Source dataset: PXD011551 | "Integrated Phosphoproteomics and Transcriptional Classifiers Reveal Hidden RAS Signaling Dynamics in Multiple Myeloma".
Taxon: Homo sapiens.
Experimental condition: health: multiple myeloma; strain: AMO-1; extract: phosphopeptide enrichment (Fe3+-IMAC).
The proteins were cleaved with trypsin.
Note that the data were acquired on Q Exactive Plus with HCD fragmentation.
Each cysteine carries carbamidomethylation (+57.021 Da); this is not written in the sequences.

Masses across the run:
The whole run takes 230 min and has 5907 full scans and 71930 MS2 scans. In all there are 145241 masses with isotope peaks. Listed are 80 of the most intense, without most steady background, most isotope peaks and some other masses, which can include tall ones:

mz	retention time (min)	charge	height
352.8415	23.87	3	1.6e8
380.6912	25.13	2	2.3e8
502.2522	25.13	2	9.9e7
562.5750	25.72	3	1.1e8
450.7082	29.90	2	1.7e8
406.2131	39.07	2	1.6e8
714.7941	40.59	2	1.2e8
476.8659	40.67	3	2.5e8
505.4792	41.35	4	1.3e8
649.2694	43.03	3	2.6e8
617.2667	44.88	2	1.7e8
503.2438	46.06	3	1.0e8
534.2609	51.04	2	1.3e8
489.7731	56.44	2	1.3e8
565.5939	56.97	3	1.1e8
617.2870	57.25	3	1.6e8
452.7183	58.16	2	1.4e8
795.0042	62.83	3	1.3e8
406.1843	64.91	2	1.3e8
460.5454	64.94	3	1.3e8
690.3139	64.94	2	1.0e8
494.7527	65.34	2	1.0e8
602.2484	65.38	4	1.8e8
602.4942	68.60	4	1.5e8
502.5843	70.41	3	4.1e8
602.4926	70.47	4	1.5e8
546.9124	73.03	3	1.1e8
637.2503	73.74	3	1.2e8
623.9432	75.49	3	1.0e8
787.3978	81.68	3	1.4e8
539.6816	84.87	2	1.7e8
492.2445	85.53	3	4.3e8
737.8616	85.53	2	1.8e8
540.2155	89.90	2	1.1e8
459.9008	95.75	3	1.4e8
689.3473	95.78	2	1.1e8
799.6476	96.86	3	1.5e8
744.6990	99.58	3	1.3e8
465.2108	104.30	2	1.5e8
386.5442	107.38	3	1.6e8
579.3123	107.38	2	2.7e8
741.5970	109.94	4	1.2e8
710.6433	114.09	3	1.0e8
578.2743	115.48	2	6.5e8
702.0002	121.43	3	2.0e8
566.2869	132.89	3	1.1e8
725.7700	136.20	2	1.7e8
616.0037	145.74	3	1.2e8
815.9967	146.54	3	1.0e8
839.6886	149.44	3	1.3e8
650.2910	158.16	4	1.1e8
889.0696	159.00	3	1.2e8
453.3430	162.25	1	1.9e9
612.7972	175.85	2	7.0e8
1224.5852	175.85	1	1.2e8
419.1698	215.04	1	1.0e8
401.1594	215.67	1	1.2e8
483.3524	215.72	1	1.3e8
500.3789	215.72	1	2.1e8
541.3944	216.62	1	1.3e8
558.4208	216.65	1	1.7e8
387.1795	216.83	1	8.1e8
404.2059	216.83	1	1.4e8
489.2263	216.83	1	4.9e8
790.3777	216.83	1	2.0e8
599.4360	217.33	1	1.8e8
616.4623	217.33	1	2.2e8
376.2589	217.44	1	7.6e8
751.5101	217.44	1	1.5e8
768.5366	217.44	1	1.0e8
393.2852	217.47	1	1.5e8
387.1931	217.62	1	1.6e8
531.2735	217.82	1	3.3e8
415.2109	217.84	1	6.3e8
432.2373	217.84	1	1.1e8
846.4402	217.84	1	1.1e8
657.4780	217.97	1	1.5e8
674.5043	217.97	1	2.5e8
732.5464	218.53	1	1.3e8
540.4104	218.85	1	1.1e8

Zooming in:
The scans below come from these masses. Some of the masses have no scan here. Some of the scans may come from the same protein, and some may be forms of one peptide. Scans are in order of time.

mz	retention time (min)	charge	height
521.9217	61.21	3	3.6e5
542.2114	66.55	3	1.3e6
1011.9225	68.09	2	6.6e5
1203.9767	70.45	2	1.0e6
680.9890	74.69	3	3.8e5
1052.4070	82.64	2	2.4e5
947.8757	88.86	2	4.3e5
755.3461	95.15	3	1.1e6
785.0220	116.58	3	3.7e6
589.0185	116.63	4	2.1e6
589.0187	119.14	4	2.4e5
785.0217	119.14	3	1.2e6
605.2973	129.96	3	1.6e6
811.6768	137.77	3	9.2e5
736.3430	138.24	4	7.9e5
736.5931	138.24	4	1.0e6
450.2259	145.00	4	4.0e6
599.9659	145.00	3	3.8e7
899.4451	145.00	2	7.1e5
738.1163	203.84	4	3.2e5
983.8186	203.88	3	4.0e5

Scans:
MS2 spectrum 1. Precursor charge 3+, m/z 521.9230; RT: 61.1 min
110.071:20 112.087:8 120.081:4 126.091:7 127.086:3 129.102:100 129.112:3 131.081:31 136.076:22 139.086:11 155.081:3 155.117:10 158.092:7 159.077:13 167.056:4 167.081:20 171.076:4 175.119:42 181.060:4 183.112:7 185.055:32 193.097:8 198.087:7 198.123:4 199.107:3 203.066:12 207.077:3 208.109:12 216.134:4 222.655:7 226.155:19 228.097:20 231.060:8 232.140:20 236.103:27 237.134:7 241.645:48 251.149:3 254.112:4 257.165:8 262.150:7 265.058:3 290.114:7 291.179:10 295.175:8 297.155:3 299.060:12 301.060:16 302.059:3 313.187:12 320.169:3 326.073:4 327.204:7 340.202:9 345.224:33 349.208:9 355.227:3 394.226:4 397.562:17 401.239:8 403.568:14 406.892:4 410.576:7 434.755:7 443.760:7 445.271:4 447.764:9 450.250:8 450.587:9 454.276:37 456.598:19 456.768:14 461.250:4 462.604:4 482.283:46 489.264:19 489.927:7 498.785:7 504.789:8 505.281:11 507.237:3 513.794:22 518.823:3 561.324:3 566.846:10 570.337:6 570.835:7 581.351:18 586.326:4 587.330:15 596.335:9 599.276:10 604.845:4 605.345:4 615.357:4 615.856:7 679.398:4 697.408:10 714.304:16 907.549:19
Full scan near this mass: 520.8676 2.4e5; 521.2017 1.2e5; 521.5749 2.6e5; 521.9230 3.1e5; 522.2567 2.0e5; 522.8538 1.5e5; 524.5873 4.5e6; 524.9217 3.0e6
Hits:
#1 S[Phospho]PS[Phospho]PKPTKVHIGR - 90%
Fragment annotation: imm. H 110.071, imm. R-17 112.087, imm. R 129.112, y1-17 158.092, b2-98 167.081, y1 175.119, y2 232.140, y4^2 241.645, b2 265.058, y5^2 291.179, int(KPT) 327.204, y3 345.224, y6^2 355.227, y8-18^2 445.271, y8^2 454.276, y4 482.283, p-98^3 489.264, y10^2 566.846, y5 581.351, y8 907.549

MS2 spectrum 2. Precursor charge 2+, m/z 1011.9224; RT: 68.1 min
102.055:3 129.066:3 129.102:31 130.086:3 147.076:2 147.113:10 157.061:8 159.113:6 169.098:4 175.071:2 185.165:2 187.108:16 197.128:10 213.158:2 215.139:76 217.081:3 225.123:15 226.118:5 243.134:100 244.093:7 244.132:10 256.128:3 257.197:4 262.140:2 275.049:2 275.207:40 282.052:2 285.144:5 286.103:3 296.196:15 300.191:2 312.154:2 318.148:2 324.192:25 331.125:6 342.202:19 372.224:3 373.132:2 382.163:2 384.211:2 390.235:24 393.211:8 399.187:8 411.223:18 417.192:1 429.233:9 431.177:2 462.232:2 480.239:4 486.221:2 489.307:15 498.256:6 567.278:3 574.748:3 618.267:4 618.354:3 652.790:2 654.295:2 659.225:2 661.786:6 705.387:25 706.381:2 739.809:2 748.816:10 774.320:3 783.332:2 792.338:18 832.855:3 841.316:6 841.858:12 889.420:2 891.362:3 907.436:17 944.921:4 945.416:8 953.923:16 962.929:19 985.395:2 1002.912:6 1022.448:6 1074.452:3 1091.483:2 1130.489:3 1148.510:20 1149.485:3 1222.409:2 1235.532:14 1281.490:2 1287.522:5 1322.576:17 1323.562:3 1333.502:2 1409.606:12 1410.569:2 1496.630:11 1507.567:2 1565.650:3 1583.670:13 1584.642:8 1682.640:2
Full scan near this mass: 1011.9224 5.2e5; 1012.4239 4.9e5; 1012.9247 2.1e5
Hits:
#1 ELVSSSSSGS[Phospho]DSDSEVDKK - 80%
#2 ELVSSSSS[Phospho]GSDSDSEVDKK - 15%
Same sequence; the site is what is uncertain.
Fragment annotation (first sequence): a1 102.055, y1-18 129.102, y1-17 130.086, int(SS-28) 147.076, y1 147.113, int(SS-18) 157.061, int(VS-28) 159.113, int(VS-18) 169.098, int(SS) 175.071, int(LV-28) 185.165, int(VS) 187.108, int(LV) 213.158, a2 215.139, int(SE) 217.081, b2-18 225.123, b2 243.134, y2-18 257.197, y2 275.207, int(LVS) 300.191, b3-18 324.192, b3 342.202, y3-18 372.224, y3 390.235, b4-18 411.223, b4 429.233, int(DSEV) 431.177, y4 489.307, b5-18 498.256, y11-98^2 574.748, y12-98^2 618.267, y5 618.354, y13-98^2 661.786, y6 705.387, y15-98^2 748.816, y16-98^2 792.338, y16^2 841.316, y17-98^2 841.858, y8-18 889.420, y8 907.436, p-98^2 962.929, p-18^2 1002.912, y9 1022.448, y10-98 1091.483, y11-98 1148.510, y12-98 1235.532, y13-98 1322.576, y12 1333.502, y14-98 1409.606, y15-98 1496.630, y14 1507.567, y16-98 1583.670

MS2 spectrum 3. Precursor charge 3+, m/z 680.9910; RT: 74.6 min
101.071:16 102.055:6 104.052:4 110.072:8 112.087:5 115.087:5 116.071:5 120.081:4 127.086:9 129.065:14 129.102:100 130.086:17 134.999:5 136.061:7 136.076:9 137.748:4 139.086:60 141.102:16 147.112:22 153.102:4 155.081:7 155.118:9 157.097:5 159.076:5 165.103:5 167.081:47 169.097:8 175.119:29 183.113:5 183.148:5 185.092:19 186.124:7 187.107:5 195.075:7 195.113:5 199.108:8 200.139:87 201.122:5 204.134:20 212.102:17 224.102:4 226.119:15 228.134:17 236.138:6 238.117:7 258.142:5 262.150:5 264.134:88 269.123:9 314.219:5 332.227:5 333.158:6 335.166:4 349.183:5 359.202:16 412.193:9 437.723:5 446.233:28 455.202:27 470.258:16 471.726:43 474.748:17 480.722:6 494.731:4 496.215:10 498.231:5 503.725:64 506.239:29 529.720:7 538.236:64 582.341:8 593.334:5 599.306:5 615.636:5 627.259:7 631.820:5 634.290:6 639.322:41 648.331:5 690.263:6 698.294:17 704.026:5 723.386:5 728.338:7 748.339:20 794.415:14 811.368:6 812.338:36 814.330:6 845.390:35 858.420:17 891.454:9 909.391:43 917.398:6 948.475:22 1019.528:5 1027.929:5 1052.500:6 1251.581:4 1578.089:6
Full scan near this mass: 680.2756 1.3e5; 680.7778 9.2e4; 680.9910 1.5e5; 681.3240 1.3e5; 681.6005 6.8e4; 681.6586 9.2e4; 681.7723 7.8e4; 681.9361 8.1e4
Hits:
#1 NIGRDT[Phospho]PTSAGPNSFNKGK - 90%
Fragment annotation: imm. R-17 112.087, imm. F 120.081, y1-18 129.102, y1-17 130.086, y1 147.112, y2-18 186.124, y2-17 187.107, a2 200.139, y2 204.134, int(AGP) 226.119, b2 228.134, int(GPN) 269.123, y3-18 314.219, y3 332.227, y8-17^2 437.723, y8^2 446.233, y9^2 474.748, b10-18^2 538.236, y5 593.334, b6-98 639.322, p-98^3 648.331, y7 794.415, y17-98^2 858.420, y8 891.454, b8-18 917.398, y9 948.475, y10 1019.528, b11-98 1052.500

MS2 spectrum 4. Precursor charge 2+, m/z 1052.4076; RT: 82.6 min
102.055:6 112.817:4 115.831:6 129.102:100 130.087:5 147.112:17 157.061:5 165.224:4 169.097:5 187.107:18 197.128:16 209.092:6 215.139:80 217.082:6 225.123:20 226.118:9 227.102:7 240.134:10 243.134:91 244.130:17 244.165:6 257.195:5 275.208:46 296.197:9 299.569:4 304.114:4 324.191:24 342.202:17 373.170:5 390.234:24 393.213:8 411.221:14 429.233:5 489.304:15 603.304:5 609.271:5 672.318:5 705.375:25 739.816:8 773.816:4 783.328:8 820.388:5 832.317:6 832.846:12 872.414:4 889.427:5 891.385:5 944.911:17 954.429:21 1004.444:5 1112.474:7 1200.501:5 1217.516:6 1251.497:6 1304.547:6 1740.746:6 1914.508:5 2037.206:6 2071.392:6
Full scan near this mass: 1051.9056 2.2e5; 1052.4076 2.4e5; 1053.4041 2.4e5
Hits:
#1 ELVSSSSSGS[Phospho]DS[Phospho]DSEVDKK with an M+1 precursor - 35%
#2 ELVSSSS[Phospho]SGSDS[Phospho]DSEVDKK with an M+1 precursor - 25%
#3 ELVSSSSS[Phospho]GSDS[Phospho]DSEVDKK with an M+1 precursor - 25%
#4 ELVSSS[Phospho]SSGSDS[Phospho]DSEVDKK with an M+1 precursor - 5%
#5 anything else - 10%
Same sequence; the site is what is uncertain.
Fragment annotation (first sequence): a1 102.055, y1-18 129.102, y1-17 130.087, y1 147.112, int(VS-18) 169.097, int(VS) 187.107, a2 215.139, int(SE) 217.082, b2-18 225.123, b2 243.134, int(DK) 244.130, y2-18 257.195, y2 275.208, b3-18 324.191, b3 342.202, y3 390.234, b4-18 411.221, b4 429.233, y4 489.304, b6 603.304, b7-18 672.318, y6 705.375, y16-98^2 832.317, y8-98 889.427, y9-98 1004.444

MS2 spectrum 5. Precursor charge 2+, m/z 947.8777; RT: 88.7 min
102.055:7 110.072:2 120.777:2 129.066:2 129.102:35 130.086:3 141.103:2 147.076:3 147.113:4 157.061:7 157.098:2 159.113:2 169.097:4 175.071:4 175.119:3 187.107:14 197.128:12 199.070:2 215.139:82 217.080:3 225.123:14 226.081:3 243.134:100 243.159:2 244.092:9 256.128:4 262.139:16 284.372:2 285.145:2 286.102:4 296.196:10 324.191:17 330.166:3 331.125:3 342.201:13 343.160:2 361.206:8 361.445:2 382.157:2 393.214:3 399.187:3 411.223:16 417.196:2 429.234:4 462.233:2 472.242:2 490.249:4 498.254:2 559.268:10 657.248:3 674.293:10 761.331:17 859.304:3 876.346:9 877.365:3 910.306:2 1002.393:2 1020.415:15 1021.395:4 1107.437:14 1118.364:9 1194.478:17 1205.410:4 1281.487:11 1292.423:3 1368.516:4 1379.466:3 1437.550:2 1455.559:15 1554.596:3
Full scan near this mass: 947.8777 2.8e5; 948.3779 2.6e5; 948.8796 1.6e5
Hits:
#1 ELVSSSSSGSDSDS[Phospho]EVDK - 99%
Fragment annotation: a1 102.055, y1-18 129.102, y1-17 130.086, int(SS-28) 147.076, y1 147.113, int(SS-18) 157.061, int(VS-28) 159.113, int(VS-18) 169.097, int(SS) 175.071, int(VS) 187.107, a2 215.139, b2-18 225.123, b2 243.134, y2 262.139, b3-18 324.191, b3 342.201, y3 361.206, b4-18 411.223, b4 429.234, y4-18 472.242, y4 490.249, b5-18 498.254, y5-98 559.268, y5 657.248, y6-98 674.293, y7-98 761.331, y7 859.304, y10-98 1020.415, y11-98 1107.437, y12-98 1194.478, y11 1205.410, y15-98 1455.559

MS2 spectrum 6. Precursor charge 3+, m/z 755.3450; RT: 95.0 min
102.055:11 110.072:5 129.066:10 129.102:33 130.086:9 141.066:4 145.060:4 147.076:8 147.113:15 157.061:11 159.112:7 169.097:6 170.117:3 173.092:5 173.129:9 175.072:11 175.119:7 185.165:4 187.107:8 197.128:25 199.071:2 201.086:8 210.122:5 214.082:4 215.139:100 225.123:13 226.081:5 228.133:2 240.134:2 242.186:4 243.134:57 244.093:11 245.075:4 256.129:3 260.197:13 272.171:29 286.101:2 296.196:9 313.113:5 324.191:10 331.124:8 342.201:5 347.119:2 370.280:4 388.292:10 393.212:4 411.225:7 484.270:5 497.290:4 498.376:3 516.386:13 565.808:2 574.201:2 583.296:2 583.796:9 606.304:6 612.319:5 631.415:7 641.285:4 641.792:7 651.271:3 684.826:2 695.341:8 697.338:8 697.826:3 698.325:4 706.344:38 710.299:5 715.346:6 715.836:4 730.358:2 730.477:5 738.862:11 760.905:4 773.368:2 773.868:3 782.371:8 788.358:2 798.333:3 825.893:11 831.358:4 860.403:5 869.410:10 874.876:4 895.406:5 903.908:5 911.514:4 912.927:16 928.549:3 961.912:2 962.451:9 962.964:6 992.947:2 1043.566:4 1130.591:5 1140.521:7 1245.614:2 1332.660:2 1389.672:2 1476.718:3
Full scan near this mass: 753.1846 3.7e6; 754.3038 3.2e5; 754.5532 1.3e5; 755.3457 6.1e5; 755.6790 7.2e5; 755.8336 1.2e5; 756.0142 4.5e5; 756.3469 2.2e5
Against scan 5, the neutral mass is about 369.27 Da heavier. The peaks in common include that scan's b2, b3 and y1. Shifted by that mass: scan 5's y2 to 631.415 (y5 here), y3 to 730.477 (y6 here).
Hits:
#1 ELVSSSSSGSDSDS[Phospho]EVDKKLK - 65%
#2 ELVSSSSSGSDS[Phospho]DSEVDKKLK - 30%
Same sequence; the site is what is uncertain.
Fragment annotation (first sequence): a1 102.055, y1-18 129.102, y1-17 130.086, int(SG) 145.060, int(SS-28) 147.076, y1 147.113, int(SS-18) 157.061, int(VS-28) 159.112, int(VS-18) 169.097, int(SS) 175.072, int(VS) 187.107, a2 215.139, b2-18 225.123, y2-18 242.186, b2 243.134, y2 260.197, b3-18 324.191, b3 342.201, int(SGSD) 347.119, y3-18 370.280, y3 388.292, b4-18 411.225, y4-18 498.376, y4 516.386, y10-98^2 565.808, y5 631.415, y13-98^2 695.341, y12^2 715.836, y6 730.477, y14-98^2 738.862, y15-98^2 782.371, y16-98^2 825.893, y15^2 831.358, y17-98^2 869.410, y16^2 874.876, y18-98^2 912.927, y8-98 928.549, y18^2 961.912, y19-98^2 962.451, y9-98 1043.566, y10-98 1130.591, y11-98 1245.614, y12-98 1332.660, y13-98 1389.672, y14-98 1476.718

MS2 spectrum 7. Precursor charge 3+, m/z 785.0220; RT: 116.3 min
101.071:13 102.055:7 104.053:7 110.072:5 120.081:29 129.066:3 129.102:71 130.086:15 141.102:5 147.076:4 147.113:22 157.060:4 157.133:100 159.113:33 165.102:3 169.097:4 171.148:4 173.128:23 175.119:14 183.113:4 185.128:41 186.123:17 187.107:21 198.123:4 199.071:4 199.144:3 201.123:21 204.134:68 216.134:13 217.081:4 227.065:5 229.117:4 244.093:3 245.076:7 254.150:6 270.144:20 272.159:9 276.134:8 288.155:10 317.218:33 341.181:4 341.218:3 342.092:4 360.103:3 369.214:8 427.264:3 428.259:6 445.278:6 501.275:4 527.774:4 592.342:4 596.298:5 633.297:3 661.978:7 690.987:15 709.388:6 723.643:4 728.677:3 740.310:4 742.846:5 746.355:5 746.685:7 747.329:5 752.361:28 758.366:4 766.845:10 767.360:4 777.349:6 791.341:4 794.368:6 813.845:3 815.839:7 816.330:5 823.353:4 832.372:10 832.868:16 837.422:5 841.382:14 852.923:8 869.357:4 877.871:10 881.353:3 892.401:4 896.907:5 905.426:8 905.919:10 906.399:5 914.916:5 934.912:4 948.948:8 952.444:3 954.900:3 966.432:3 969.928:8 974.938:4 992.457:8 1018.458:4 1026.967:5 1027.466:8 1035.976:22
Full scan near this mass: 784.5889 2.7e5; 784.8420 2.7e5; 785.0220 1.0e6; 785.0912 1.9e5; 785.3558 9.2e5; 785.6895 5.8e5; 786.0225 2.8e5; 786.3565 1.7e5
Hits:
#1 ALSSSKQS[Phospho]SSSRDDNMFQIGK - 80%
#2 ALSSSKQSS[Phospho]SSRDDNMFQIGK - 5%
#3 ALSSSKQSSSS[Phospho]RDDNMFQIGK - 5%
Same sequence; the site is what is uncertain.
Fragment annotation (first sequence): imm. Q 101.071, imm. M 104.053, imm. F 120.081, y1-18 129.102, y1-17 130.086, y1 147.113, a2 157.133, y3^2 159.113, int(LS-28) 173.128, int(LS-18) 183.113, b2 185.128, y2-18 186.123, y2-17 187.107, int(SK-18) 198.123, int(LS) 201.123, y2 204.134, int(SK) 216.134, b3-18 254.150, int(LSS-18) 270.144, b3 272.159, int(FQ) 276.134, int(LSS) 288.155, y3 317.218, b4-18 341.181, y4-18 427.264, y4-17 428.259, y4 445.278, y5 592.342, y19^3 723.643, y13^2 742.846, p-98^3 752.361, b15-98^2 766.845, y14-98^2 777.349, b15^2 815.839, b16-98^2 832.372, b16-98^2 iso1 832.868, y7 837.422, y15-98^2 841.382, b16^2 881.353, y16-98^2 905.426, b17-98^2 905.919, y17-98^2 948.948, y8 952.444, b17^2 954.900, b18-98^2 969.928, y18-98^2 992.457, y19-98^2 1035.976

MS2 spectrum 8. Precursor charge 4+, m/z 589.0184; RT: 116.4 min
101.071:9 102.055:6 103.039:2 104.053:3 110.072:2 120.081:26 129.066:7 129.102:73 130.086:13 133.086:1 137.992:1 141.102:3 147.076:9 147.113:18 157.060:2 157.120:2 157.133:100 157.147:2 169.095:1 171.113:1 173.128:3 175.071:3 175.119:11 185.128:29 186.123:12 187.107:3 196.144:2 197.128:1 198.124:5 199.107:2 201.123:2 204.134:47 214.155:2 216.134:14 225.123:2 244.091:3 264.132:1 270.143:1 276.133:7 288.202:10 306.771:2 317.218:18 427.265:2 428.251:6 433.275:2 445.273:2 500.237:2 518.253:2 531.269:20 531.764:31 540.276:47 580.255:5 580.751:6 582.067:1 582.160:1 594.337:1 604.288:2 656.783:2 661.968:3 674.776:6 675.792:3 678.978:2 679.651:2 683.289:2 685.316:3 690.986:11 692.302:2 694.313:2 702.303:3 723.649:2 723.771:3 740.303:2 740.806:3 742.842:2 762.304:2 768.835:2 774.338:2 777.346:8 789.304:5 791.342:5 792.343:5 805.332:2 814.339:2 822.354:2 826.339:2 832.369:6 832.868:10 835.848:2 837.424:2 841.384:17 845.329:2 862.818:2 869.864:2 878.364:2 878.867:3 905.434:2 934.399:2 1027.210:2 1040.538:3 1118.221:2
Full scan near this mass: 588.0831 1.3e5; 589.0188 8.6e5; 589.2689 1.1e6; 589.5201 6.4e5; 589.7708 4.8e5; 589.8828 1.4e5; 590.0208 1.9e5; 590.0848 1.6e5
Hits:
#1 ALSSSKQS[Phospho]SSSRDDNMFQIGK - 80%
#2 ALSSSKQSS[Phospho]SSRDDNMFQIGK - 10%
#3 ALSSSKQSSS[Phospho]SRDDNMFQIGK - 5%
#4 ALSSSKQSSSS[Phospho]RDDNMFQIGK - 5%
Same sequence; the site is what is uncertain.
Fragment annotation (first sequence): imm. Q 101.071, imm. M 104.053, imm. F 120.081, y1-18 129.102, y1-17 130.086, int(SS-28) 147.076, y1 147.113, int(SS-18) 157.060, a2 157.133, int(IG) 171.113, int(LS-28) 173.128, int(SS) 175.071, b2 185.128, y2-18 186.123, y2-17 187.107, int(SK-18) 198.124, int(LS) 201.123, y2 204.134, int(SK) 216.134, int(FQ) 276.133, y3 317.218, y4-18 427.265, y4-17 428.251, y4 445.273, b13-18^2 692.302, y19^3 723.649, y13^2 742.842, y14-98^2 777.346, y14^2 826.339, b16-98^2 832.369, b16-98^2 iso1 832.868, y7 837.424, y15-98^2 841.384, y16-98^2 905.434

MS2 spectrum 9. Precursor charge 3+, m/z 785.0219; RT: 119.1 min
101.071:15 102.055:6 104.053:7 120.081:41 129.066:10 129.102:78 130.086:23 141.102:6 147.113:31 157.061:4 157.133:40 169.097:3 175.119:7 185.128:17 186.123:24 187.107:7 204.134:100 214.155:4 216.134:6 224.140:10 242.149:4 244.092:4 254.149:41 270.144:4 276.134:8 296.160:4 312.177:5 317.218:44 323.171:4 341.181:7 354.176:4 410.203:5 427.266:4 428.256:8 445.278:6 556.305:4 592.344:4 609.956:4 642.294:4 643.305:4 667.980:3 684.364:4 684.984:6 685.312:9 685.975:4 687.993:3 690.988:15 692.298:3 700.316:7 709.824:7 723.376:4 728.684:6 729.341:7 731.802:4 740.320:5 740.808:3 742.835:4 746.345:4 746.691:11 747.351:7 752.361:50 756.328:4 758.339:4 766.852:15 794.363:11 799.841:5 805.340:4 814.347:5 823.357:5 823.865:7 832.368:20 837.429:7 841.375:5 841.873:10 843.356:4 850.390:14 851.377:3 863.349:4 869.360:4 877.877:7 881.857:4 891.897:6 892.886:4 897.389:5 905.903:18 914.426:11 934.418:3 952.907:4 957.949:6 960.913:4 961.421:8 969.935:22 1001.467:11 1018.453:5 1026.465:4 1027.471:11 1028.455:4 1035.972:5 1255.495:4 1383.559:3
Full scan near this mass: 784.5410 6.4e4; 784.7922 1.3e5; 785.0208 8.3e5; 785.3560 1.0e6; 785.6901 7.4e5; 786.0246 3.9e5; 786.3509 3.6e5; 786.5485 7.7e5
Hits:
#1 ALS[Phospho]SSKQSSSSRDDNMFQIGK - 95%
Fragment annotation: imm. Q 101.071, imm. M 104.053, imm. F 120.081, y1-18 129.102, y1-17 130.086, y1 147.113, a2 157.133, b2 185.128, y2-18 186.123, y2-17 187.107, y2 204.134, int(QI-28) 214.155, int(SK) 216.134, int(QI) 242.149, b3-98 254.149, int(FQ) 276.134, y3 317.218, b4-98 341.181, y4-18 427.266, y4-17 428.256, y4 445.278, b6-98 556.305, y5 592.344, y18^3 667.980, b7-98 684.364, b13-18^2 692.298, b14-98^2 709.824, y6 723.376, y13^2 742.835, p-98^3 752.361, b15-98^2 766.852, b16-98^2 832.368, y7 837.429, y15-18^2 841.375, y15-17^2 841.873, y15^2 850.390, b17-98^2 905.903, y16^2 914.426, y17^2 957.949, b18-98^2 969.935, y18^2 1001.467, b19-98^2 1026.465, y19-98^2 1035.972

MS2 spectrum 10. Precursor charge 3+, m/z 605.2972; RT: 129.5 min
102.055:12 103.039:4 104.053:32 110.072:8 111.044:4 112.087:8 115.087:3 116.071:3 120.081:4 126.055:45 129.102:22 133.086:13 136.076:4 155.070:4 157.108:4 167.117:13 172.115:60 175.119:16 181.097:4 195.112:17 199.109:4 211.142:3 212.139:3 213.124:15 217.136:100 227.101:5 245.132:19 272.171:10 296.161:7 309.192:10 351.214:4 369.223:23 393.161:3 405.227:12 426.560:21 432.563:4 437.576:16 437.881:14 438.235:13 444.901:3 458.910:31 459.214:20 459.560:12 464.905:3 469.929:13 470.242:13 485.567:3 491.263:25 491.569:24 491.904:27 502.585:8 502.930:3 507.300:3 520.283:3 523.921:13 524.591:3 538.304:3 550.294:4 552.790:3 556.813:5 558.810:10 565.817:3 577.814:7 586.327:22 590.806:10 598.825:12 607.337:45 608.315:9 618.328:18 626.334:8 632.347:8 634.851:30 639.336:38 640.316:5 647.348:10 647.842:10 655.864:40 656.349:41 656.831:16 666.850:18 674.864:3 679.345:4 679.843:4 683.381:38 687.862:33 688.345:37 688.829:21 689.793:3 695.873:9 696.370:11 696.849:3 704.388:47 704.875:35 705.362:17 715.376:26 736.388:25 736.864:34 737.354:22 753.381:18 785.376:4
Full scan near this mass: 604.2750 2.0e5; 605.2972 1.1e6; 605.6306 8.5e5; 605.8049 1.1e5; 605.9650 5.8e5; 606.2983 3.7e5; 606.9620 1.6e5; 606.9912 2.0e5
Hits:
#1 MLPPPPM[Oxidation]WRRS[Phospho]PPR - 99%
Fragment annotation: imm. M 104.053, imm. R-17 112.087, y1-18 157.108, y1 175.119, a2 217.136, b2 245.132, y2 272.171, y3-18 351.214, y3 369.223, y11^3 491.569, y11^3 iso1 491.904, y12^3 523.921, y9-98^2 590.806, y10-98^2 639.336, y11-98^2 687.862, y12-98^2 736.388, y12-64^2 753.381, y12^2 785.376

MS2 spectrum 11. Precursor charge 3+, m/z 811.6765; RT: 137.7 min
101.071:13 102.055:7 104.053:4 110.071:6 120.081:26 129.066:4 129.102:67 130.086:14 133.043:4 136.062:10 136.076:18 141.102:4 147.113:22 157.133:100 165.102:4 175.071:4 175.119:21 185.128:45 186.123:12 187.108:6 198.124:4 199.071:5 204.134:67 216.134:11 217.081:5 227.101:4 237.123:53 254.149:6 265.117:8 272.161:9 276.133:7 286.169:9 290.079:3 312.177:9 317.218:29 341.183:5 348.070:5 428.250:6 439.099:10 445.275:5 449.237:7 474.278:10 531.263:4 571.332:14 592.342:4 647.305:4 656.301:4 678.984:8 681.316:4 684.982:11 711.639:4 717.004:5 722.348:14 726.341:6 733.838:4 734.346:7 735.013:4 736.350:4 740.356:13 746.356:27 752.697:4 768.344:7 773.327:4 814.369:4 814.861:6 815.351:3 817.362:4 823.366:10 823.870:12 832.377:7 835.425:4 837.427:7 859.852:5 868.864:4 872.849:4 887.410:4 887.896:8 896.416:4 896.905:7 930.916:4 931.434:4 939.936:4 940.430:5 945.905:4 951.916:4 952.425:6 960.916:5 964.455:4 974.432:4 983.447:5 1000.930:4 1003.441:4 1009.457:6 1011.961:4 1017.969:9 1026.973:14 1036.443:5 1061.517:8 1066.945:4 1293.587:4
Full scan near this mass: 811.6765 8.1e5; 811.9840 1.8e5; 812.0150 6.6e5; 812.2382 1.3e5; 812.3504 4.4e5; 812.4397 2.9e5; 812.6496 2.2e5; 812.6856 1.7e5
Hits:
#1 ALSSSKQS[Phospho]S[Phospho]SSRDDNMFQIGK - 15%
#2 ALSS[Phospho]SKQSS[Phospho]SSRDDNMFQIGK - 15%
#3 ALSS[Phospho]SKQSSS[Phospho]SRDDNMFQIGK - 10%
#4 ALSSS[Phospho]KQSS[Phospho]SSRDDNMFQIGK - 10%
#5 anything else - 50%
Same sequence; the site is what is uncertain.
Fragment annotation (first sequence): imm. Q 101.071, imm. M 104.053, imm. F 120.081, y1-18 129.102, y1-17 130.086, y1 147.113, a2 157.133, b2 185.128, y2-18 186.123, y2-17 187.108, y2 204.134, b3-18 254.149, b3 272.161, y3 317.218, b4-18 341.183, y4-17 428.250, y4 445.275, y5 592.342, y13-98^2 733.838, y7 837.427, y11-17 1293.587

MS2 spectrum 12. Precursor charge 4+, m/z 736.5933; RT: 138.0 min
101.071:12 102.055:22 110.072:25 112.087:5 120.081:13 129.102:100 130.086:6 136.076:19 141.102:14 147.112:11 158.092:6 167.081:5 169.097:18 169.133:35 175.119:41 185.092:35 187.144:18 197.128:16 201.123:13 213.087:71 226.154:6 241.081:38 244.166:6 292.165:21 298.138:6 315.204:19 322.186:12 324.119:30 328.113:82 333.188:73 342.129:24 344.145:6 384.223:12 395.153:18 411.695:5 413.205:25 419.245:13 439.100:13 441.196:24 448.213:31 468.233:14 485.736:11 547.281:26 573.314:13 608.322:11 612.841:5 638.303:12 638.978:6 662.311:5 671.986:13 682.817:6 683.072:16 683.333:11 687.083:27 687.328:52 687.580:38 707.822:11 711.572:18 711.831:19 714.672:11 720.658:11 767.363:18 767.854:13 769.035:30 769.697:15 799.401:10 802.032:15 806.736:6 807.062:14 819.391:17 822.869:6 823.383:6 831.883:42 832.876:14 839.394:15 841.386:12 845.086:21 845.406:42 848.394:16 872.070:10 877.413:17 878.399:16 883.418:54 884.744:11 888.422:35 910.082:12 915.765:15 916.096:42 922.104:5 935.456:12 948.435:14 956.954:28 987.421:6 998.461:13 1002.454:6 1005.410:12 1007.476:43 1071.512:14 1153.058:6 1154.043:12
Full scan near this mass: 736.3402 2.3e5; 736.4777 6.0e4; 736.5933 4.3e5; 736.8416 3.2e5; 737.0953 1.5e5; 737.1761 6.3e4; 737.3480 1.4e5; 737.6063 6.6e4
Hits:
#1 VPDDIYKTHLENNRFGGS[Phospho]GSQVDSAR with an M+1 precursor - 90%
#2 VPDDIYKTHLENNRFGGSGS[Phospho]QVDSAR with an M+1 precursor - 5%
Same sequence; the site is what is uncertain.
Fragment annotation (first sequence): imm. Q 101.071, imm. E 102.055, imm. H 110.072, imm. R-17 112.087, imm. F 120.081, imm. Y 136.076, y1-17 158.092, a2 169.133, y1 175.119, b2 197.128, int(PDD) 328.113, y3 333.188, int(DDI) 344.145, int(PDDI) 441.196, y4 448.213, y5 547.281, y25^4 711.572, y15-98^2 767.363, y8 819.391, y16-98^2 831.883, y22^3 839.394, y9-98 888.422, y25^3 948.435, y18-98^2 956.954, y11-98 1002.454, y19-98^2 1007.476, y20-98^2 1071.512, y21-98^2 1153.058

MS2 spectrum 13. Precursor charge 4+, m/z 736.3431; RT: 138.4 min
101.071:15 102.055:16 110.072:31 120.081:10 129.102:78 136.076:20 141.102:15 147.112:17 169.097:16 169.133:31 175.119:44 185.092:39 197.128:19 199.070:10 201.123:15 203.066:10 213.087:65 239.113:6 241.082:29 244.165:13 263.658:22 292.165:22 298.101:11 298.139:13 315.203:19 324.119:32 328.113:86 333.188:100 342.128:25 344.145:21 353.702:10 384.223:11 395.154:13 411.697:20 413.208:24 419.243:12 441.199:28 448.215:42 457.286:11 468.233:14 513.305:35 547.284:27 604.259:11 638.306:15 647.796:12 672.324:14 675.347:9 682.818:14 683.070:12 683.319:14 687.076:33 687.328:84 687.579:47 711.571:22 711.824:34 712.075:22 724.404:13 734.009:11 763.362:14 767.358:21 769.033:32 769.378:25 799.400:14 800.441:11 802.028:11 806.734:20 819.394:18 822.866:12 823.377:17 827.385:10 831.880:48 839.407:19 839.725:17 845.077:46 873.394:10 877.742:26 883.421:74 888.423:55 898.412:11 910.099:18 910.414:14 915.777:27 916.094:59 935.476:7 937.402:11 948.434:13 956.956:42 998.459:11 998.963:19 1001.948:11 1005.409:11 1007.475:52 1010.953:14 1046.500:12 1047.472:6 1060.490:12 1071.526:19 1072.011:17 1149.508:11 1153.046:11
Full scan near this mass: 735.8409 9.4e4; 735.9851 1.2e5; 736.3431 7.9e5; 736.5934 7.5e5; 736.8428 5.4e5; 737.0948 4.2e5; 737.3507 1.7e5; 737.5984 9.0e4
Hits:
#1 VPDDIYKTHLENNRFGGS[Phospho]GSQVDSAR - 85%
#2 VPDDIYKTHLENNRFGGSGS[Phospho]QVDSAR - 10%
Same sequence; the site is what is uncertain.
Fragment annotation (first sequence): imm. Q 101.071, imm. E 102.055, imm. H 110.072, imm. F 120.081, imm. Y 136.076, a2 169.133, y1 175.119, b2 197.128, int(PDD) 328.113, y3 333.188, int(DDI) 344.145, int(PDDI) 441.199, y4 448.215, y5 547.284, int(PDDIY) 604.259, y6 675.347, y25^4 711.571, y25^4 iso1 711.824, y25^4 iso2 712.075, y15-98^2 767.358, y8 819.394, y16-98^2 831.880, y22^3 839.407, y23^3 877.742, y9-98 888.423, y24^3 916.094, y17^2 937.402, y25^3 948.434, y18-98^2 956.956, y19-98^2 1007.475, y19-18^2 1047.472, y20-98^2 1071.526, y12-98 1149.508, y21-98^2 1153.046

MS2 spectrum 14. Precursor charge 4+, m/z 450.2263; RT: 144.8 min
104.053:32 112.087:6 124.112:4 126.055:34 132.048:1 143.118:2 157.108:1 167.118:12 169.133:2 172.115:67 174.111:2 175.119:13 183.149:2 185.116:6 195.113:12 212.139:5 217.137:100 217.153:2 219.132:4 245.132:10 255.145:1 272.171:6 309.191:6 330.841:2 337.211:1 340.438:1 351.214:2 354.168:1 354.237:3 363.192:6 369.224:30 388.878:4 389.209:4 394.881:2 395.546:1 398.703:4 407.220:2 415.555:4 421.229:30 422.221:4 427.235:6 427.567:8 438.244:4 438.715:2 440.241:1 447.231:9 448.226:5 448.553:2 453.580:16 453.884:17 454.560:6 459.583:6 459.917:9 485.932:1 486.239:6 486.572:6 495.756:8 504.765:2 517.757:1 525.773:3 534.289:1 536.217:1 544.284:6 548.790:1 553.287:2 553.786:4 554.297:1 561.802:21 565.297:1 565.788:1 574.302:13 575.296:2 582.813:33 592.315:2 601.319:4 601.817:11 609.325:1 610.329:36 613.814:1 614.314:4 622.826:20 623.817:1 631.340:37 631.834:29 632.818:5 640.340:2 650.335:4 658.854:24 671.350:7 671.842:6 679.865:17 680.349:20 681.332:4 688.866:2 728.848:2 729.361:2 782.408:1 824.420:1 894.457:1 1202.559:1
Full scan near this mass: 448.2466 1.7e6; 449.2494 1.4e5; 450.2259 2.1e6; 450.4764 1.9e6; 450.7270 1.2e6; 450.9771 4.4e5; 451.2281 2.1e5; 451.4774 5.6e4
Against scan 10, the neutral mass is about 15.99 Da lighter. The peaks in common include that scan's b2, y1, y2 and y3. Moved by the same mass, divided by the ion's charge: that scan's y11^3 to 486.239.
Hits:
#1 MLPPPPMWRRS[Phospho]PPR - 99%
Fragment annotation: imm. M 104.053, imm. R-17 112.087, y1-18 157.108, int(PP-28) 167.118, y1 175.119, y3^2 185.116, int(PP) 195.113, a2 217.137, b2 245.132, y2-17 255.145, y2 272.171, y3-18 351.214, y3 369.224, b4-18 421.229, y4-98 438.244, y10^3 453.884, y11^3 486.239, y11^3 iso1 486.572, y7^2 517.757, y8-98^2 534.289, y4 536.217, b9^2 553.786, y9-98^2 582.813, b10-18^2 622.826, y10-98^2 631.340, b10^2 631.834, y11-98^2 679.865, y11^2 728.848

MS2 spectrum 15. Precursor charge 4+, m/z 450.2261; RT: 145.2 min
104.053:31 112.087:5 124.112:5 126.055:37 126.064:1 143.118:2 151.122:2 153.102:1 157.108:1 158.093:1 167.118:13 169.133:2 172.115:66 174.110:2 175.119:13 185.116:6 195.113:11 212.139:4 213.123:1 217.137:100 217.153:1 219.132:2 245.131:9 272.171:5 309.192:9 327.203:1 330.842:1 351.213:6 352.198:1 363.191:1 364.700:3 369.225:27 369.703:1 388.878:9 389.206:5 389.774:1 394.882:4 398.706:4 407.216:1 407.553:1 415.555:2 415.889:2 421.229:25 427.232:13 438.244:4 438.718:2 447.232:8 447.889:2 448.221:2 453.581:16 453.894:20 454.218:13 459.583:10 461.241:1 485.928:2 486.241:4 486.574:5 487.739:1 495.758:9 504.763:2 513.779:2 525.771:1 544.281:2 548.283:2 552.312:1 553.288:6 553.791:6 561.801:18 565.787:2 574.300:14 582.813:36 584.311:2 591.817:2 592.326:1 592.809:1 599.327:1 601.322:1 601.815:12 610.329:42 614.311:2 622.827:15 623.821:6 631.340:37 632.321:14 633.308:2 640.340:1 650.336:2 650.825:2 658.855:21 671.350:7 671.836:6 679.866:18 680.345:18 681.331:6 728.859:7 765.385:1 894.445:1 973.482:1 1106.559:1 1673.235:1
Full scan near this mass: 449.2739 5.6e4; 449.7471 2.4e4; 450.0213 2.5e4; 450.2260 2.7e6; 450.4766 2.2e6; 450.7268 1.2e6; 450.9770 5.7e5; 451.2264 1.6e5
The same precursor as scan 14 and at about the same time. The peaks in common include scan 14's b9^2, y1, y2, y3, y3^2, y10^3, y11^2 and y11^3.
Hits:
#1 MLPPPPMWRRS[Phospho]PPR - 99%
Fragment annotation: imm. M 104.053, imm. R-17 112.087, y1-18 157.108, y1-17 158.093, int(PP-28) 167.118, y1 175.119, y3^2 185.116, int(PP) 195.113, a2 217.137, b2 245.131, y2 272.171, y3-18 351.213, y3-17 352.198, y3 369.225, b4-18 421.229, y4-98 438.244, y10^3 453.894, y11^3 486.241, y11^3 iso1 486.574, b9^2 553.791, y9-98^2 582.813, b10-18^2 622.827, y10-98^2 631.340, y11-98^2 679.866, y11^2 728.859, int(PPPMWR) 765.385, b9 1106.559

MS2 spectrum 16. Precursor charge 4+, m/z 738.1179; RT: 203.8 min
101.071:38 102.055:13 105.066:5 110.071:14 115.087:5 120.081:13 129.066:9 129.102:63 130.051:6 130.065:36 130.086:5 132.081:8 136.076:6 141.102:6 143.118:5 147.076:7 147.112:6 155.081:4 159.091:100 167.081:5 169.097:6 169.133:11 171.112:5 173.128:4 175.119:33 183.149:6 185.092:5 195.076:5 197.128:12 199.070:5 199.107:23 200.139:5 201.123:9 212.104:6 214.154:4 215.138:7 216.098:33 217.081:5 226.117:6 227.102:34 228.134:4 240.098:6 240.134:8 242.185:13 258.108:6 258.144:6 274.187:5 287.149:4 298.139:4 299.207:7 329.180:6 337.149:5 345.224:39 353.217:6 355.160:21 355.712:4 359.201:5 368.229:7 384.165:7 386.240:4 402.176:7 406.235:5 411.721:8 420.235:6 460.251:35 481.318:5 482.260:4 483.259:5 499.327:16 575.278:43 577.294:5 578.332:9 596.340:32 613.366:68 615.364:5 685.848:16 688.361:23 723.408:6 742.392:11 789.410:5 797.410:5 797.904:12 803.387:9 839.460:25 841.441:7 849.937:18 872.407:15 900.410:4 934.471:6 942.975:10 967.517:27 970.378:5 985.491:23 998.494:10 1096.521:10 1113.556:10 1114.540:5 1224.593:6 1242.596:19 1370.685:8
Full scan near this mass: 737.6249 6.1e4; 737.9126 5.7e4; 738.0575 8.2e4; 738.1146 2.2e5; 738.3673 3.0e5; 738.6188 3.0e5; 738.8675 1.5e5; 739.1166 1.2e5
Hits:
#1 KGISLNPEQWSQLKEQIS[Phospho]DIDDAVR - 99%
Fragment annotation: imm. Q 101.071, imm. E 102.055, b3-18^2 141.102, int(GI-28) 143.118, imm. W 159.091, b2-17 169.097, int(GI) 171.112, int(IS-28) 173.128, y1 175.119, int(PE-28) 199.107, int(LN-28) 200.139, int(IS) 201.123, int(NP) 212.104, int(SQ) 216.098, int(PE) 227.102, int(LN) 228.134, int(EQ-18) 240.098, int(KE-18) 240.134, int(LK) 242.185, int(EQ) 258.108, int(KE) 258.144, y2 274.187, b3 299.207, int(SQL) 329.180, int(PEQ-18) 337.149, y3 345.224, int(PEQ) 355.160, b7^2 355.712, b4-18 368.229, int(QWS-18) 384.165, b4 386.240, int(QWS) 402.176, b8-17^2 411.721, b8^2 420.235, y4 460.251, b5 499.327, y5 575.278, b6-17 596.340, b6 613.366, y12-98^2 685.848, y6 688.361, y13-98^2 742.392, y7 803.387, b8 839.460, y15-98^2 849.937, y8-98 872.407, y16-98^2 942.975, b9 967.517, y8 970.378, y9-98 985.491, y10-98 1113.556, y11-98 1242.596, y12-98 1370.685

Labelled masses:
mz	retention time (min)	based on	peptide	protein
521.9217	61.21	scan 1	S[Phospho]PS[Phospho]PKPTKVHIGR	RNPS1
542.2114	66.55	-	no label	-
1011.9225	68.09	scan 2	ELVSSSSSGS[Phospho]DSDSEVDKK (site uncertain)	SUB1
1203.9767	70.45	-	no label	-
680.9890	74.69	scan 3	NIGRDT[Phospho]PTSAGPNSFNKGK	PCNP
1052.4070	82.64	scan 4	ELVSSSSSGS[Phospho]DS[Phospho]DSEVDKK with an M+1 precursor (site uncertain)	SUB1
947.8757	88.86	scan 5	ELVSSSSSGSDSDS[Phospho]EVDK	SUB1
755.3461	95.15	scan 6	ELVSSSSSGSDSDS[Phospho]EVDKKLK (site uncertain)	SUB1
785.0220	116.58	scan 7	ALSSSKQS[Phospho]SSSRDDNMFQIGK (site uncertain)	SUB1
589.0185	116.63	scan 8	ALSSSKQS[Phospho]SSSRDDNMFQIGK (site uncertain)	SUB1
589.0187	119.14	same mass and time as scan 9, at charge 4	ALS[Phospho]SSKQSSSSRDDNMFQIGK	SUB1
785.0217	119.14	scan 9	ALS[Phospho]SSKQSSSSRDDNMFQIGK	SUB1
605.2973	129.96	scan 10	MLPPPPM[Oxidation]WRRS[Phospho]PPR	RNPS1
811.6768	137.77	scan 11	ALSSSKQS[Phospho]S[Phospho]SSRDDNMFQIGK (only a guess)	SUB1, if the peptide is right
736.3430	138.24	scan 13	VPDDIYKTHLENNRFGGS[Phospho]GSQVDSAR (site uncertain)	PSMD2
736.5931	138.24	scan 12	VPDDIYKTHLENNRFGGS[Phospho]GSQVDSAR with an M+1 precursor (site uncertain)	PSMD2
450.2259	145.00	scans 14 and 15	MLPPPPMWRRS[Phospho]PPR	RNPS1
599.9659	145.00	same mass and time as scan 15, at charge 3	MLPPPPMWRRS[Phospho]PPR	RNPS1
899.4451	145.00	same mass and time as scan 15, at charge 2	MLPPPPMWRRS[Phospho]PPR	RNPS1
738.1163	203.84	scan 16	KGISLNPEQWSQLKEQIS[Phospho]DIDDAVR	SUB1
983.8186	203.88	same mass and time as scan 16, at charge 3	KGISLNPEQWSQLKEQIS[Phospho]DIDDAVR	SUB1

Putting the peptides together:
- Scans 1, 10, 14 and 15: 2 peptides of RNA-binding protein with serine-rich domain 1 (RNPS1, Q15287). These scans cover residues 155-167 and 256-269 of its 305 residues.
- Scans 2, 4, 5, 6, 7, 8, 9 and 16: 5 peptides of Activated RNA polymerase II transcriptional coactivator p15 (SUB1, P53999). These scans cover residues 6-26, 48-68 and 101-125 of its 127 residues. Scan 11 may belong here too.